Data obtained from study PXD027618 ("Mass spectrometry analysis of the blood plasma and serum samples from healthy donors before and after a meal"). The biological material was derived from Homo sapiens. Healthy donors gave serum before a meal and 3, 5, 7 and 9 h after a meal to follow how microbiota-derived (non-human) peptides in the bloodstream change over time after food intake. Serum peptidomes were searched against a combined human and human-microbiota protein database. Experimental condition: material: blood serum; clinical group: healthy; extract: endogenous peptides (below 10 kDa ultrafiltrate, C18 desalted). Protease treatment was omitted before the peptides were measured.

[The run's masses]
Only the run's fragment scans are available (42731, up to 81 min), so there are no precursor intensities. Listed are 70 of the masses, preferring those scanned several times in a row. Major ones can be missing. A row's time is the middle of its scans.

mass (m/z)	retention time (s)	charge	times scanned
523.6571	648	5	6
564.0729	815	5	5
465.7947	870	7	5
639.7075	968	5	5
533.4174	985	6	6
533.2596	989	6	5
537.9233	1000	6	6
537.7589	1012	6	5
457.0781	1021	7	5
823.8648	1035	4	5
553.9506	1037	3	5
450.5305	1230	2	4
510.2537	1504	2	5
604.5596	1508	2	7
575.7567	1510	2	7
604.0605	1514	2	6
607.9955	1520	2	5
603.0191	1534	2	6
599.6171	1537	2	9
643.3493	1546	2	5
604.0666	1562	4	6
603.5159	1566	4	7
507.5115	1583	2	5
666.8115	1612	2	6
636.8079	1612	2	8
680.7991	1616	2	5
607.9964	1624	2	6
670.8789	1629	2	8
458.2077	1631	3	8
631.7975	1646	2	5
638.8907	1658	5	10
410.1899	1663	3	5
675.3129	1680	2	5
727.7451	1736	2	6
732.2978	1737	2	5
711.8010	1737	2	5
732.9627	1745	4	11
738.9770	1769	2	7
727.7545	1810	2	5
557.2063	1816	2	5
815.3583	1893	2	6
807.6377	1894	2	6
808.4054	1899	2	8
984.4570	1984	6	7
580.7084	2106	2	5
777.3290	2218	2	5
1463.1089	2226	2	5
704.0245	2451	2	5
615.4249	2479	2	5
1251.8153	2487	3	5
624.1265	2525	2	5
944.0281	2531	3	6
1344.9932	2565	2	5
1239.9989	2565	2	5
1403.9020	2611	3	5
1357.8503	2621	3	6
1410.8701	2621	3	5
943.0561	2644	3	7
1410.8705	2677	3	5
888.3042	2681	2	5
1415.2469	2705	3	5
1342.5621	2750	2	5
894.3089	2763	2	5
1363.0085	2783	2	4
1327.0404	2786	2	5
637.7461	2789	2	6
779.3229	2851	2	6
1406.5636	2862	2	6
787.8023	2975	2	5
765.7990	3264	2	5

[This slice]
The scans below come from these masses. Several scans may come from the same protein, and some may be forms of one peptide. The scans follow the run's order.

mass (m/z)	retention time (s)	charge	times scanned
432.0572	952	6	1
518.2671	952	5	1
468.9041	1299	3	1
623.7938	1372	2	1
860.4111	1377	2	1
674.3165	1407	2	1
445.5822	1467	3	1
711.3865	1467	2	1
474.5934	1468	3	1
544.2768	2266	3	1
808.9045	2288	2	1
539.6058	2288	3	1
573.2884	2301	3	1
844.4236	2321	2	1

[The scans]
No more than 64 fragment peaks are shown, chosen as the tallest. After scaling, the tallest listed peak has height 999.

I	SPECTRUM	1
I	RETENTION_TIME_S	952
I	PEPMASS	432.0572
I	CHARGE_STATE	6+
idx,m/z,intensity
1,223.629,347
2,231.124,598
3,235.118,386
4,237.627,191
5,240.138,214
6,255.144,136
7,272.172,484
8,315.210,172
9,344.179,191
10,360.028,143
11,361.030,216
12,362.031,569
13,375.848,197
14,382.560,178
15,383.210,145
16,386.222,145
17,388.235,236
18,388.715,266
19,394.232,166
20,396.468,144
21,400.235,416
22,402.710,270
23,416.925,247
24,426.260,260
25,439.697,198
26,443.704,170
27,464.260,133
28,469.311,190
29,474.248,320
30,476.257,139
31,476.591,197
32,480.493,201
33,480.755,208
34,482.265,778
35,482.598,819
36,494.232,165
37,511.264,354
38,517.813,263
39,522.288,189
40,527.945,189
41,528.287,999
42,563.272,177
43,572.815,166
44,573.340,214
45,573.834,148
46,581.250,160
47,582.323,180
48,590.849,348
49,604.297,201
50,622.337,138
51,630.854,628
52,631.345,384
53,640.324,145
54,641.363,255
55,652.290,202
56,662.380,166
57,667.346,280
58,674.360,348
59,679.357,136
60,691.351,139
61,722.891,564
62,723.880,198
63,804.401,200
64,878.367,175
Ion assignments:
272.172	y(2) +PR
400.235	y(3) +Q
528.287	y(4) +Q
641.363	y(5) +I
582.323	y(9)++
630.854	y(10)++ +P
674.360	y(11)++ +S
722.891	y(12)++ +P
482.265	y(12)+++
527.945	y(13)+++ +H
240.138	b(2) +(-17.03)-QK
474.248	b(4) +PH
237.627	b(4)++
878.367	b(8)
439.697	b(8)++
255.144	y(2)-NH3
383.210	y(3)-NH3
511.264	y(4)-NH3
622.337	y(10)-NH3++
563.272	b(10)-H2O++
482.598	y(12)+++ 13C
Sequence: (-17.03)-QKPHASMDKHPSPRTQHIQQPR (confidence 99%)
From: Death-associated protein 1 (DAP, P51397)

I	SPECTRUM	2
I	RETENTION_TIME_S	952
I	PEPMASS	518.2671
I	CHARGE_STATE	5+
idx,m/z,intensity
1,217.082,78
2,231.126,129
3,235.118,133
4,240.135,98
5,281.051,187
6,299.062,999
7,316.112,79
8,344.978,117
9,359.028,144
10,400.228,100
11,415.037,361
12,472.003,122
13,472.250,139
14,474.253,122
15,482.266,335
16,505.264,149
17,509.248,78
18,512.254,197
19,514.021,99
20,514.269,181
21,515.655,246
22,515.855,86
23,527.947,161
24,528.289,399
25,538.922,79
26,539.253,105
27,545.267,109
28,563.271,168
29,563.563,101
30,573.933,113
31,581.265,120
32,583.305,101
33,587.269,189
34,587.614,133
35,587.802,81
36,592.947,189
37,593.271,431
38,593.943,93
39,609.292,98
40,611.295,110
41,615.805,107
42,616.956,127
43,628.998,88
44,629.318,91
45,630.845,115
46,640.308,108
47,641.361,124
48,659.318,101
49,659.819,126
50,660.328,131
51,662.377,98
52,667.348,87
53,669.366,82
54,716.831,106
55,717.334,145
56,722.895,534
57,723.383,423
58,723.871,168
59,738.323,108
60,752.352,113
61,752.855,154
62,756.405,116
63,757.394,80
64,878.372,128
The same neutral mass as scan 1, at another charge and at about the same time. Recurring here: that scan's b(8), y(3), y(4), y(5), y(10)++, y(12)++, y(12)+++ and y(13)+++.
Ion assignments:
400.228	y(3) +QPR
528.289	y(4) +Q
641.361	y(5) +I
630.845	y(10)++
722.895	y(12)++ +PS
482.266	y(12)+++
527.947	y(13)+++ +H
240.135	b(2) +(-17.03)-QK
474.253	b(4) +PH
878.372	b(8)
563.271	b(10)-H2O++
667.348	int. PSPRTQ
Sequence: (-17.03)-QKPHASMDKHPSPRTQHIQQPR (confidence 90%)
From: Death-associated protein 1 (DAP, P51397)

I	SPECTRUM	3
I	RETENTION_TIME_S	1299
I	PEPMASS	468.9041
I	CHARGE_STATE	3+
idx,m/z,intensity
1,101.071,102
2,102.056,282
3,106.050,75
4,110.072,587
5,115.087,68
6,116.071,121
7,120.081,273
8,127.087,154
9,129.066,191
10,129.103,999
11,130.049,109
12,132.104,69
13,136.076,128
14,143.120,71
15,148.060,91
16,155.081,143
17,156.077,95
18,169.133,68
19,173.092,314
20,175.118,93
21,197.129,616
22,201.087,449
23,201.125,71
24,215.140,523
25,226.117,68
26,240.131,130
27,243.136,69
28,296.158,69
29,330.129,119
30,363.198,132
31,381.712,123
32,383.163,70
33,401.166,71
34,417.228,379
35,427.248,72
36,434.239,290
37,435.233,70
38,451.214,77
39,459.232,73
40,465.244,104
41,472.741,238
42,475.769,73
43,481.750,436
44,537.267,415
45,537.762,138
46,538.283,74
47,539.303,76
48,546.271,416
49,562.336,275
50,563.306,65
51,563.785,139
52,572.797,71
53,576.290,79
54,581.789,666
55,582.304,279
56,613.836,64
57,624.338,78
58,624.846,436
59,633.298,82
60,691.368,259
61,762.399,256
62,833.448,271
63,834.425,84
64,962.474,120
Ion assignments:
175.118	y(1) +R
363.198	y(3) +TS
434.239	y(4) +A
562.336	y(5) +K
691.368	y(6) +E
762.399	y(7) +A
381.712	y(7)++
833.448	y(8) +A
417.228	y(8)++
962.474	y(9) +E
481.750	y(9)++
546.271	y(10)++ +E
581.789	y(11)++ +A
243.136	b(2) +EI
472.741	y(9)-H2O++
537.267	y(10)-H2O++
537.762	y(10)-NH3++
296.158	b(3)-H2O
102.056	a(1)
215.140	a(2)
155.081	int. AT-H2O
173.092	int. AT
201.087	int. AE
330.129	int. AEE
401.166	int. AEEA
Sequence: EIAEEAAEKATSR (confidence 99%)
From: Caveolae-associated protein 2 (CAVIN2, O95810)

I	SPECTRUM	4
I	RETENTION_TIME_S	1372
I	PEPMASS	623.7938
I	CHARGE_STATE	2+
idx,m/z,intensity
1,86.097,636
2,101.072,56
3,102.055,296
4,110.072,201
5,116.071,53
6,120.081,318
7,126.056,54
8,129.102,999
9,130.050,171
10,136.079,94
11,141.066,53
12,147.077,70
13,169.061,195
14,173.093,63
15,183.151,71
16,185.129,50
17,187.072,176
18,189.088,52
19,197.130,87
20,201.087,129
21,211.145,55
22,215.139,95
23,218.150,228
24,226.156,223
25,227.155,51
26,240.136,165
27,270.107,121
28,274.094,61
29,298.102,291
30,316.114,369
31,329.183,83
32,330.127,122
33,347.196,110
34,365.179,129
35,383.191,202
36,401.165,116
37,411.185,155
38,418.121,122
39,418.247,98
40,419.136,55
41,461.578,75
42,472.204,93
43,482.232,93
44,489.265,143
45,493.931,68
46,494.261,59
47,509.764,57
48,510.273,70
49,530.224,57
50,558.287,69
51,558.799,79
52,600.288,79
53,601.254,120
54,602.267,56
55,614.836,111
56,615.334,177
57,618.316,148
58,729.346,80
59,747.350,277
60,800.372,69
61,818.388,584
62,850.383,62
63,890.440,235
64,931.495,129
Ion assignments:
218.150	y(2) +KA
347.196	y(3) +E
489.265	y(5) +AA
618.316	y(6) +E
747.350	y(7) +E
818.388	y(8) +A
187.072	b(2) +EG
316.114	b(3) +E
329.183	y(3)-H2O
600.288	y(6)-H2O
729.346	y(7)-H2O
365.179	y(7)-H2O++
800.372	y(8)-H2O
169.061	b(2)-H2O
298.102	b(3)-H2O
411.185	b(4)-H2O
482.232	b(5)-H2O
102.055	a(1)
173.093	int. AE-CO
185.129	int. IA
201.087	int. AE
330.127	int. AEE
401.165	int. AEEA
86.097	immonium L/I
Sequence: EGEIAEEAAEKA (confidence 99%)
From: Caveolae-associated protein 2 (CAVIN2, O95810)

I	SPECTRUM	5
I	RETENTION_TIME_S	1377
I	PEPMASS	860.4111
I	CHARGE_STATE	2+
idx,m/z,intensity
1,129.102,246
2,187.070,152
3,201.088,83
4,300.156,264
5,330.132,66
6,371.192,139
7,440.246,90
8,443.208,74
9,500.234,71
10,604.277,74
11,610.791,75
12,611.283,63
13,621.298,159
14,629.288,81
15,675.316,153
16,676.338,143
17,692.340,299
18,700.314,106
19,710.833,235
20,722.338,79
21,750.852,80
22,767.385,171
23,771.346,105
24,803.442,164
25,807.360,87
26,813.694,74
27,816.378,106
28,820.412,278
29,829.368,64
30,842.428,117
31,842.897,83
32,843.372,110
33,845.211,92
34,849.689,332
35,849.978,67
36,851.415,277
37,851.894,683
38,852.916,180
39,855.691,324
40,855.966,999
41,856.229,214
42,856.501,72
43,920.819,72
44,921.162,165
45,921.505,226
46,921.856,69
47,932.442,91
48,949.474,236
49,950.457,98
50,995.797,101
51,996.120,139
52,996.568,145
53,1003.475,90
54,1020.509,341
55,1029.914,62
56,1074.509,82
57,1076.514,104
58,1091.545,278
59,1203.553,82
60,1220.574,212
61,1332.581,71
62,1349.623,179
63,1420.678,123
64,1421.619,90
Ion assignments:
621.298	y(6)
692.340	y(7) +A
820.412	y(8) +K
949.474	y(9) +E
1020.509	y(10) +A
1091.545	y(11) +A
1220.574	y(12) +E
610.791	y(12)++
1349.623	y(13) +E
675.316	y(13)++
1420.678	y(14) +A
710.833	y(14)++
767.385	y(15)++ +I
187.070	b(2) +GE
300.156	b(3) +I
371.192	b(4) +A
500.234	b(5) +E
629.288	b(6) +E
700.314	b(7) +A
771.346	b(8) +A
604.277	y(6)-NH3
932.442	y(9)-NH3
1003.475	y(10)-NH3
1074.509	y(11)-NH3
1203.553	y(12)-NH3
1332.581	y(13)-NH3
851.415	parent-H2O++
851.894	parent-NH3++
201.088	int. AE
Sequence: GEIAEEAAEKATSRGSN (confidence 99%)
From: Caveolae-associated protein 2 (CAVIN2, O95810)

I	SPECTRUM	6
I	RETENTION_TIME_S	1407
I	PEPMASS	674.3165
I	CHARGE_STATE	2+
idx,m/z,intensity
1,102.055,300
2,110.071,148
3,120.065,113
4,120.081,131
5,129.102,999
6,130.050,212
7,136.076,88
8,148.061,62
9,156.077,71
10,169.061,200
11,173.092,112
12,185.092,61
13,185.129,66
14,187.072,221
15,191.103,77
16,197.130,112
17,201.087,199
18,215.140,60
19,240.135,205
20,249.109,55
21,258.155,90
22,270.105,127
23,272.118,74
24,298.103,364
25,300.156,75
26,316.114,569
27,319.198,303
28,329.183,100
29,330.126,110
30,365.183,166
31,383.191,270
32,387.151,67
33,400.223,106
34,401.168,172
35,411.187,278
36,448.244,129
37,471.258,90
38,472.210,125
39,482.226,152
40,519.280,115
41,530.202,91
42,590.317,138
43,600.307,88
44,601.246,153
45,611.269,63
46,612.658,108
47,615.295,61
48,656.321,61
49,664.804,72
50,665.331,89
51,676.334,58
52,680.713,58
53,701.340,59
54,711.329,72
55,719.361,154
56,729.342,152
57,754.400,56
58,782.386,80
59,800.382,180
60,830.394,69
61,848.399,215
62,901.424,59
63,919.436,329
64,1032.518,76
Against scan 4, this peptide measures about 101.05 Da heavier. Shared peaks include that scan's b(2) and b(3). Moved by the same mass: that scan's y(2) to 319.198 (y(3) here), y(3) to 448.244 (y(4) here), y(5) to 590.317 (y(6) here), y(6) to 719.361 (y(7) here), y(7) to 848.399 (y(8) here).
Ion assignments:
120.065	y(1) +T
191.103	y(2) +A
319.198	y(3) +K
448.244	y(4) +E
519.280	y(5) +A
590.317	y(6) +A
719.361	y(7) +E
848.399	y(8) +E
919.436	y(9) +A
1032.518	y(10) +I
187.072	b(2) +EG
316.114	b(3) +E
173.092	y(2)-H2O
701.340	y(7)-H2O
830.394	y(8)-H2O
901.424	y(9)-H2O
169.061	b(2)-H2O
298.103	b(3)-H2O
411.187	b(4)-H2O
482.226	b(5)-H2O
611.269	b(6)-H2O
102.055	a(1)
185.129	int. IA
201.087	int. AE
300.156	int. GEI
329.183	int. AEK
400.223	int. AAEK
401.168	int. AEEA
Sequence: EGEIAEEAAEKAT (confidence 99%)
From: Caveolae-associated protein 2 (CAVIN2, O95810)

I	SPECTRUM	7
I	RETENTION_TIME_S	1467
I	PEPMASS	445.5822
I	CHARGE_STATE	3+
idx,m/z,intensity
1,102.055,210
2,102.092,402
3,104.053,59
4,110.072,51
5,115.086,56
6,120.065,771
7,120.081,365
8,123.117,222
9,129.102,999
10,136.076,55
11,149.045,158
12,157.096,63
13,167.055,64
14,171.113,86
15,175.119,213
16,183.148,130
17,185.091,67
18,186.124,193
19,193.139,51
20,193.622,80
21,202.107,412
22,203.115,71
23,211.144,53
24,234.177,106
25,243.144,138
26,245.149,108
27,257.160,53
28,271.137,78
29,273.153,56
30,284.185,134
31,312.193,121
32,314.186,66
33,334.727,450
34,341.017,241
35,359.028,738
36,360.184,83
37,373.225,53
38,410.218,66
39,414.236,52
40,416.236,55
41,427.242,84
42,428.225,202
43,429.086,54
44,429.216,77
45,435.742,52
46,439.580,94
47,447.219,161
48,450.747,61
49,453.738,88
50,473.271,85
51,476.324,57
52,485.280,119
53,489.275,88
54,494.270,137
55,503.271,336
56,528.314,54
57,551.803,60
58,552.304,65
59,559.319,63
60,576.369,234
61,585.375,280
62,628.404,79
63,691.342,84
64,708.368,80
Ion assignments:
120.065	y(1) +T
273.153	b(3) +SGK
360.184	b(4) +S
447.219	b(5) +S
691.342	b(7) +PF
410.218	b(8)++ +K
503.271	b(10)++ +VS
551.803	b(11)++ +P
102.055	y(1)-H2O
312.193	y(3)-H2O
314.186	y(6)-NH3++
429.216	b(5)-H2O
450.747	b(9)-H2O++
494.270	b(10)-H2O++
439.580	parent-H2O+++
373.225	int. PFK
559.319	int. PFKVS
120.081	immonium F
552.304	b(11)++ 13C
Sequence: SGKSSPFKVSPLT (confidence 99%)
From: Caveolae-associated protein 2 (CAVIN2, O95810)

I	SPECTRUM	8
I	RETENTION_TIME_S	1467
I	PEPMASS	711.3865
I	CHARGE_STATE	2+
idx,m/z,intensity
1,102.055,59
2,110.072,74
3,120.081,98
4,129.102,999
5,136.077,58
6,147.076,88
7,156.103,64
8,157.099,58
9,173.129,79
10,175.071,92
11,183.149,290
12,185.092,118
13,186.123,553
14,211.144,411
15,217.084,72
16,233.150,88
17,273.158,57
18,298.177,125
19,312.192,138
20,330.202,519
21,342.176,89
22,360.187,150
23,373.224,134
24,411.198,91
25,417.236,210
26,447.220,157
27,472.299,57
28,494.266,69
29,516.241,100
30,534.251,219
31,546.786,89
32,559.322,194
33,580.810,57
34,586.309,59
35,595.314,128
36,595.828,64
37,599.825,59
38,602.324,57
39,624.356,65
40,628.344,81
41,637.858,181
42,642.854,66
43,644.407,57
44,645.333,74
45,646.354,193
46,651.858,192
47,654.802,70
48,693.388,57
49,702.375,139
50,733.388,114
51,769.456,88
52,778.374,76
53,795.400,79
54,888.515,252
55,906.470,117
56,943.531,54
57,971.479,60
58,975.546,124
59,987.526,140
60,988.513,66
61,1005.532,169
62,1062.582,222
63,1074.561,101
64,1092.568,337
Relative to scan 7, the neutral mass is about 87.03 Da heavier. Moved by the same mass, divided by the ion's charge: scan 7's b(3) to 360.187 (b(4) here), b(4) to 447.220 (b(5) here), b(5) to 534.251 (b(6) here), b(7) to 778.374 (b(8) here), b(10)++ to 546.786 (b(11)++ here).
Ion assignments:
233.150	y(2) +LT
330.202	y(3) +P
417.236	y(4) +S
644.407	y(6) +KV
888.515	y(8) +PF
975.546	y(9) +S
1062.582	y(10) +S
624.356	y(12)++ +GK
175.071	b(2) +SS
360.187	b(4) +GK
447.220	b(5) +S
534.251	b(6) +S
778.374	b(8) +PF
906.470	b(9) +K
1005.532	b(10) +V
1092.568	b(11) +S
546.786	b(11)++
595.314	b(12)++ +P
651.858	b(13)++ +L
102.055	y(1)-H2O
312.192	y(3)-H2O
342.176	b(4)-H2O
516.241	b(6)-H2O
987.526	b(10)-H2O
988.513	b(10)-NH3
494.266	b(10)-H2O++
1074.561	b(11)-H2O
586.309	b(12)-H2O++
642.854	b(13)-H2O++
147.076	a(2)
702.375	parent-H2O++
157.099	int. SP-CO
183.149	int. PL-CO
185.092	int. SP
186.123	int. GK
211.144	int. PL
273.158	int. SGK
298.177	int. SPL
373.224	int. PFK
559.322	int. PFKVS
120.081	immonium F
Sequence: SSGKSSPFKVSPLT (confidence 99%)
From: Caveolae-associated protein 2 (CAVIN2, O95810)

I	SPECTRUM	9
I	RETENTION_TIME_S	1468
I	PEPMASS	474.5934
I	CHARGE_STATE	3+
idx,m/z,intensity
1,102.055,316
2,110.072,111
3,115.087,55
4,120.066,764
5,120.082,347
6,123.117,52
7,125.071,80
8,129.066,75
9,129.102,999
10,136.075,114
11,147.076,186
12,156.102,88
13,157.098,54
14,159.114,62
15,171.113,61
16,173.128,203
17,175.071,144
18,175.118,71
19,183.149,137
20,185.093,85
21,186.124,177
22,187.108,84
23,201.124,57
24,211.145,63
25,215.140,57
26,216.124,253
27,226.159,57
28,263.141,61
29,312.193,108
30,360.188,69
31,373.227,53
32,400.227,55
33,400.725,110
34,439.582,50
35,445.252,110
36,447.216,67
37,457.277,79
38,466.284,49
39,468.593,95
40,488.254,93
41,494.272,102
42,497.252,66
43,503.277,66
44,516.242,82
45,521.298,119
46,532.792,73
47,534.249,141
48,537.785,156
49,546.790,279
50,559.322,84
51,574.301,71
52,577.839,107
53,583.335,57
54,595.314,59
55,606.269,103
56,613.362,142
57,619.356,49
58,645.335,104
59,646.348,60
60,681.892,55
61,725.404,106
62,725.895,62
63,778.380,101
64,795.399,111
The same neutral mass as scan 8, at another charge and at about the same time. Shared peaks include that scan's b(2), b(4), b(5), b(6), b(8), b(11)++ and b(12)++.
Ion assignments:
120.066	y(1) +T
175.071	b(2) +SS
360.188	b(4) +GK
447.216	b(5) +S
534.249	b(6) +S
778.380	b(8) +PF
503.277	b(10)++ +KV
546.790	b(11)++ +S
595.314	b(12)++ +P
102.055	y(1)-H2O
215.140	y(2)-H2O
312.193	y(3)-H2O
516.242	b(6)-H2O
494.272	b(10)-H2O++
537.785	b(11)-H2O++
147.076	a(2)
468.593	parent-H2O+++
559.322	int. PFKVS
120.082	immonium F
Sequence: SSGKSSPFKVSPLT (confidence 99%)
From: Caveolae-associated protein 2 (CAVIN2, O95810)

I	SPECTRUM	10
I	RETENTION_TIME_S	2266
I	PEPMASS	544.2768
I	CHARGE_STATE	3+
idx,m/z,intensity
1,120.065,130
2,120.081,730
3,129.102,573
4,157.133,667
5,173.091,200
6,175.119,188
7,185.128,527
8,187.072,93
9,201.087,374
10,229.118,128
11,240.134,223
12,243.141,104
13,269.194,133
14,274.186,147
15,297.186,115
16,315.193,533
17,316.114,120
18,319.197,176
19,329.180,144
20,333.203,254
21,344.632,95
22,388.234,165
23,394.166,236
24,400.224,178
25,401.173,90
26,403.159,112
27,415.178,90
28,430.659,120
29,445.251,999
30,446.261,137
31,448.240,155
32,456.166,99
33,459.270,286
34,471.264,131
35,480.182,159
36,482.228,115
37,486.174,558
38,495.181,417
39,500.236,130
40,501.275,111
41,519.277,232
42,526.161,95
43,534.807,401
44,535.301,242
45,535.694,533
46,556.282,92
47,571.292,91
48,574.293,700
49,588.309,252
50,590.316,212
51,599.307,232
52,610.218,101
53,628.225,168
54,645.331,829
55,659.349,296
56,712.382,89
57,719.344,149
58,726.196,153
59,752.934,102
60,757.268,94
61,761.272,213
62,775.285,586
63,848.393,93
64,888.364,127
Compared with scan 6, this peptide measures about 283.19 Da heavier. Recurring here: scan 6's y(1), y(3), y(4), y(5), y(6), y(7) and y(8). Moved by the same mass: that scan's b(3) to 599.307 (b(6) here).
Ion assignments:
120.065	y(1) +T
319.197	y(3) +KA
448.240	y(4) +E
519.277	y(5) +A
590.316	y(6) +A
719.344	y(7) +E
848.393	y(8) +E
185.128	b(2) +AL
599.307	b(6)
712.382	b(7) +I
173.091	y(2)-H2O
501.275	y(5)-H2O
157.133	a(2)
Sequence: ALVEGEIAEEAAEKAT (confidence 99%)
From: Caveolae-associated protein 2 (CAVIN2, O95810)

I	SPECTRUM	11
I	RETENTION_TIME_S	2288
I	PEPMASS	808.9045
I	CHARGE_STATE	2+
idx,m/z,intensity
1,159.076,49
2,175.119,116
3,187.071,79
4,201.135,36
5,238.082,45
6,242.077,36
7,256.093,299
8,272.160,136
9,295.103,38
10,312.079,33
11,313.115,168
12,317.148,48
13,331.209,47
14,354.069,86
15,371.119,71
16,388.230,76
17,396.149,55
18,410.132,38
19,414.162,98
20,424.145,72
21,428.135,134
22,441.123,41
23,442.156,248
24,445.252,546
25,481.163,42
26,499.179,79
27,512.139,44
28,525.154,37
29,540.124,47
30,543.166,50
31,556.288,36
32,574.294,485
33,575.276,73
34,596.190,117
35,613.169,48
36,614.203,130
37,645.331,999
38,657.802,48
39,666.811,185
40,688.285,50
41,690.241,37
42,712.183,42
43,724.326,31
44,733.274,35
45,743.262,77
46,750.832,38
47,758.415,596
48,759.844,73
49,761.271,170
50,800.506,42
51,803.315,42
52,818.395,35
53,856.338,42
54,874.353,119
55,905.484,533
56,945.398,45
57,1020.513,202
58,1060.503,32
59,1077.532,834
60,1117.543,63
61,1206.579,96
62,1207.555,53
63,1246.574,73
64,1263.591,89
Ion assignments:
818.395	y(8)
1060.503	y(10) +EI
1117.543	y(11) +G
1246.574	y(12) +E
159.076	b(2) +SA
272.160	b(3) +L
Sequence: SALVEGEIAEEAAEKA (confidence 90%)
From: Caveolae-associated protein 2 (CAVIN2, O95810)

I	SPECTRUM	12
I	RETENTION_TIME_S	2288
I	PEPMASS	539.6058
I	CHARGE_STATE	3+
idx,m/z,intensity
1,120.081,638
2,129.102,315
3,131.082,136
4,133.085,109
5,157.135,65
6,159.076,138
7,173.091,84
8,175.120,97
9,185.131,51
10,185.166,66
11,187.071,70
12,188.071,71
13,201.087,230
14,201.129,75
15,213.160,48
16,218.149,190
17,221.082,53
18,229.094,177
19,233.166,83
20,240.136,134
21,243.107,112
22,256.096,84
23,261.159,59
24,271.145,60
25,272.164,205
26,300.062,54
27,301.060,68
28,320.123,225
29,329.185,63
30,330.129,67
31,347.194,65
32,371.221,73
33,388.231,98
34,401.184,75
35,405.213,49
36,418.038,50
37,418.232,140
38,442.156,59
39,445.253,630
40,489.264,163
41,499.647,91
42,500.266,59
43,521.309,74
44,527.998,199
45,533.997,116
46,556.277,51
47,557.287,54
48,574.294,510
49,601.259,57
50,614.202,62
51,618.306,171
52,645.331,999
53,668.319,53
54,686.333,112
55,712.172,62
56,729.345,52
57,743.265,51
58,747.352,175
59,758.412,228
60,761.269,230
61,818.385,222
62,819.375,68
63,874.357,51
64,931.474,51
Same neutral mass as scan 11, at another charge and at about the same time. Shared peaks include that scan's b(2), b(3) and y(8).
Ion assignments:
218.149	y(2) +KA
347.194	y(3) +E
418.232	y(4) +A
489.264	y(5) +A
618.306	y(6) +E
747.352	y(7) +E
818.385	y(8) +A
931.474	y(9) +I
159.076	b(2) +SA
272.164	b(3) +L
500.266	b(5) +VE
557.287	b(6) +G
686.333	b(7) +E
329.185	y(3)-H2O
729.345	y(7)-H2O
401.184	y(8)-NH3++
668.319	b(7)-H2O
131.082	a(2)
330.129	int. AEE
Sequence: SALVEGEIAEEAAEKA (confidence 99%)
From: Caveolae-associated protein 2 (CAVIN2, O95810)

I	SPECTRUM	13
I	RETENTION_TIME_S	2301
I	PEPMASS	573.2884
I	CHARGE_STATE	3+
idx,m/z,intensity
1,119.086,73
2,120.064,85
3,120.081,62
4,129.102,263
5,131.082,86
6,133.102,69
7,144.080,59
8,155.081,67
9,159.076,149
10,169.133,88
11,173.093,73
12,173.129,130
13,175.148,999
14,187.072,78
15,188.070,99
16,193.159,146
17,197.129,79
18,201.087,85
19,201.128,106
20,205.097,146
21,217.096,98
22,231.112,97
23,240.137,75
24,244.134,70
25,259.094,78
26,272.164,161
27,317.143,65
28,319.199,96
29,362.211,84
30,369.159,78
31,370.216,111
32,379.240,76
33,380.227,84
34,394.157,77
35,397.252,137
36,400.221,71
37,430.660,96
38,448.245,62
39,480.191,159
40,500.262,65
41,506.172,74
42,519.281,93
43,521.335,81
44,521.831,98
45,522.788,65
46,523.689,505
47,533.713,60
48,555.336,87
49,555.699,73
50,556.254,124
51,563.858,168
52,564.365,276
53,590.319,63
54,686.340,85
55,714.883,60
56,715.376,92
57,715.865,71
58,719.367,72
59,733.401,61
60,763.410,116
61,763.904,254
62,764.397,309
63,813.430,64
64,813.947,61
Against scan 10, the neutral mass is about 87.03 Da heavier. Shared peaks include that scan's y(1), y(3), y(4), y(5) and y(6). Shifted by that mass: that scan's b(2) to 272.164 (b(3) here), b(6) to 686.340 (b(7) here).
Ion assignments:
120.064	y(1) +T
319.199	y(3) +KA
448.245	y(4) +E
519.281	y(5) +A
590.319	y(6) +A
719.367	y(7) +E
159.076	b(2) +SA
272.164	b(3) +L
500.262	b(5) +VE
686.340	b(7) +GE
764.397	b(15)++
173.093	y(2)-H2O
131.082	a(2)
Sequence: SALVEGEIAEEAAEKAT (confidence 90%)
From: Caveolae-associated protein 2 (CAVIN2, O95810)

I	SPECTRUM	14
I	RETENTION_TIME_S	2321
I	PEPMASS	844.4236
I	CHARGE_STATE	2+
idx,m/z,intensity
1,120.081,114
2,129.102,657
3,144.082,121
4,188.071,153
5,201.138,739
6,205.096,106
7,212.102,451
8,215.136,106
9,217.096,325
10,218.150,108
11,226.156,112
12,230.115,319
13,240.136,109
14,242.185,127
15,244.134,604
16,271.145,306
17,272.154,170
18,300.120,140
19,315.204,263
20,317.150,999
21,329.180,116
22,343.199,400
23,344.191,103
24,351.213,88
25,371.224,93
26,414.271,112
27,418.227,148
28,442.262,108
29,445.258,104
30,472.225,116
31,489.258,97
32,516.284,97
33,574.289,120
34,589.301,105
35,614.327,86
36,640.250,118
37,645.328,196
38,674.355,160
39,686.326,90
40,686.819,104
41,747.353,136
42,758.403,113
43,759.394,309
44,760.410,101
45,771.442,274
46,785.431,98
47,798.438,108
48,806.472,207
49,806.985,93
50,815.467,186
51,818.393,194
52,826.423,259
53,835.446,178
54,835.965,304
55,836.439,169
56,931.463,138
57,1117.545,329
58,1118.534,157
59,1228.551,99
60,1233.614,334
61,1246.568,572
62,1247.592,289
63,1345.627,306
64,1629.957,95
Relative to scan 12, this peptide measures about 71.04 Da heavier. The peaks in common include that scan's y(2), y(4), y(5), y(7), y(8) and y(9). Shifted by that mass: that scan's b(2) to 230.115 (b(3) here), b(3) to 343.199 (b(4) here).
Ion assignments:
218.150	y(2) +KA
418.227	y(4) +AE
489.258	y(5) +A
747.353	y(7) +EE
818.393	y(8) +A
931.463	y(9) +I
1117.545	y(11) +GE
1246.568	y(12) +E
1345.627	y(13) +V
230.115	b(3) +ASA
343.199	b(4) +L
442.262	b(5) +V
329.180	y(3)-H2O
1228.551	y(12)-H2O
212.102	b(3)-H2O
315.204	a(4)
414.271	a(5)
Sequence: ASALVEGEIAEEAAEKA (confidence 99%)
From: Caveolae-associated protein 2 (CAVIN2, O95810)

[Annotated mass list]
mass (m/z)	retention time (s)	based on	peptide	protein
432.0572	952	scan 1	(-17.03)-QKPHASMDKHPSPRTQHIQQPR	DAP
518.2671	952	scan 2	(-17.03)-QKPHASMDKHPSPRTQHIQQPR	DAP
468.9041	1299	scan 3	EIAEEAAEKATSR	CAVIN2
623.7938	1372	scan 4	EGEIAEEAAEKA	CAVIN2
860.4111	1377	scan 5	GEIAEEAAEKATSRGSN	CAVIN2
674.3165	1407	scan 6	EGEIAEEAAEKAT	CAVIN2
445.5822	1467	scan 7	SGKSSPFKVSPLT	CAVIN2
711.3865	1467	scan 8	SSGKSSPFKVSPLT	CAVIN2
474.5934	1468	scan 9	SSGKSSPFKVSPLT	CAVIN2
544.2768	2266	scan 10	ALVEGEIAEEAAEKAT	CAVIN2
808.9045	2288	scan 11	SALVEGEIAEEAAEKA	CAVIN2
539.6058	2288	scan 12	SALVEGEIAEEAAEKA	CAVIN2
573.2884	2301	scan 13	SALVEGEIAEEAAEKAT	CAVIN2
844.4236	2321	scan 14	ASALVEGEIAEEAAEKA	CAVIN2

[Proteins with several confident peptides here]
- Scans 3, 4, 5, 6, 7, 8, 9, 10, 11, 12, 13 and 14: 10 peptides of Caveolae-associated protein 2 (CAVIN2, O95810). These scans cover residues 283-296 and 343-365 of its 425 residues.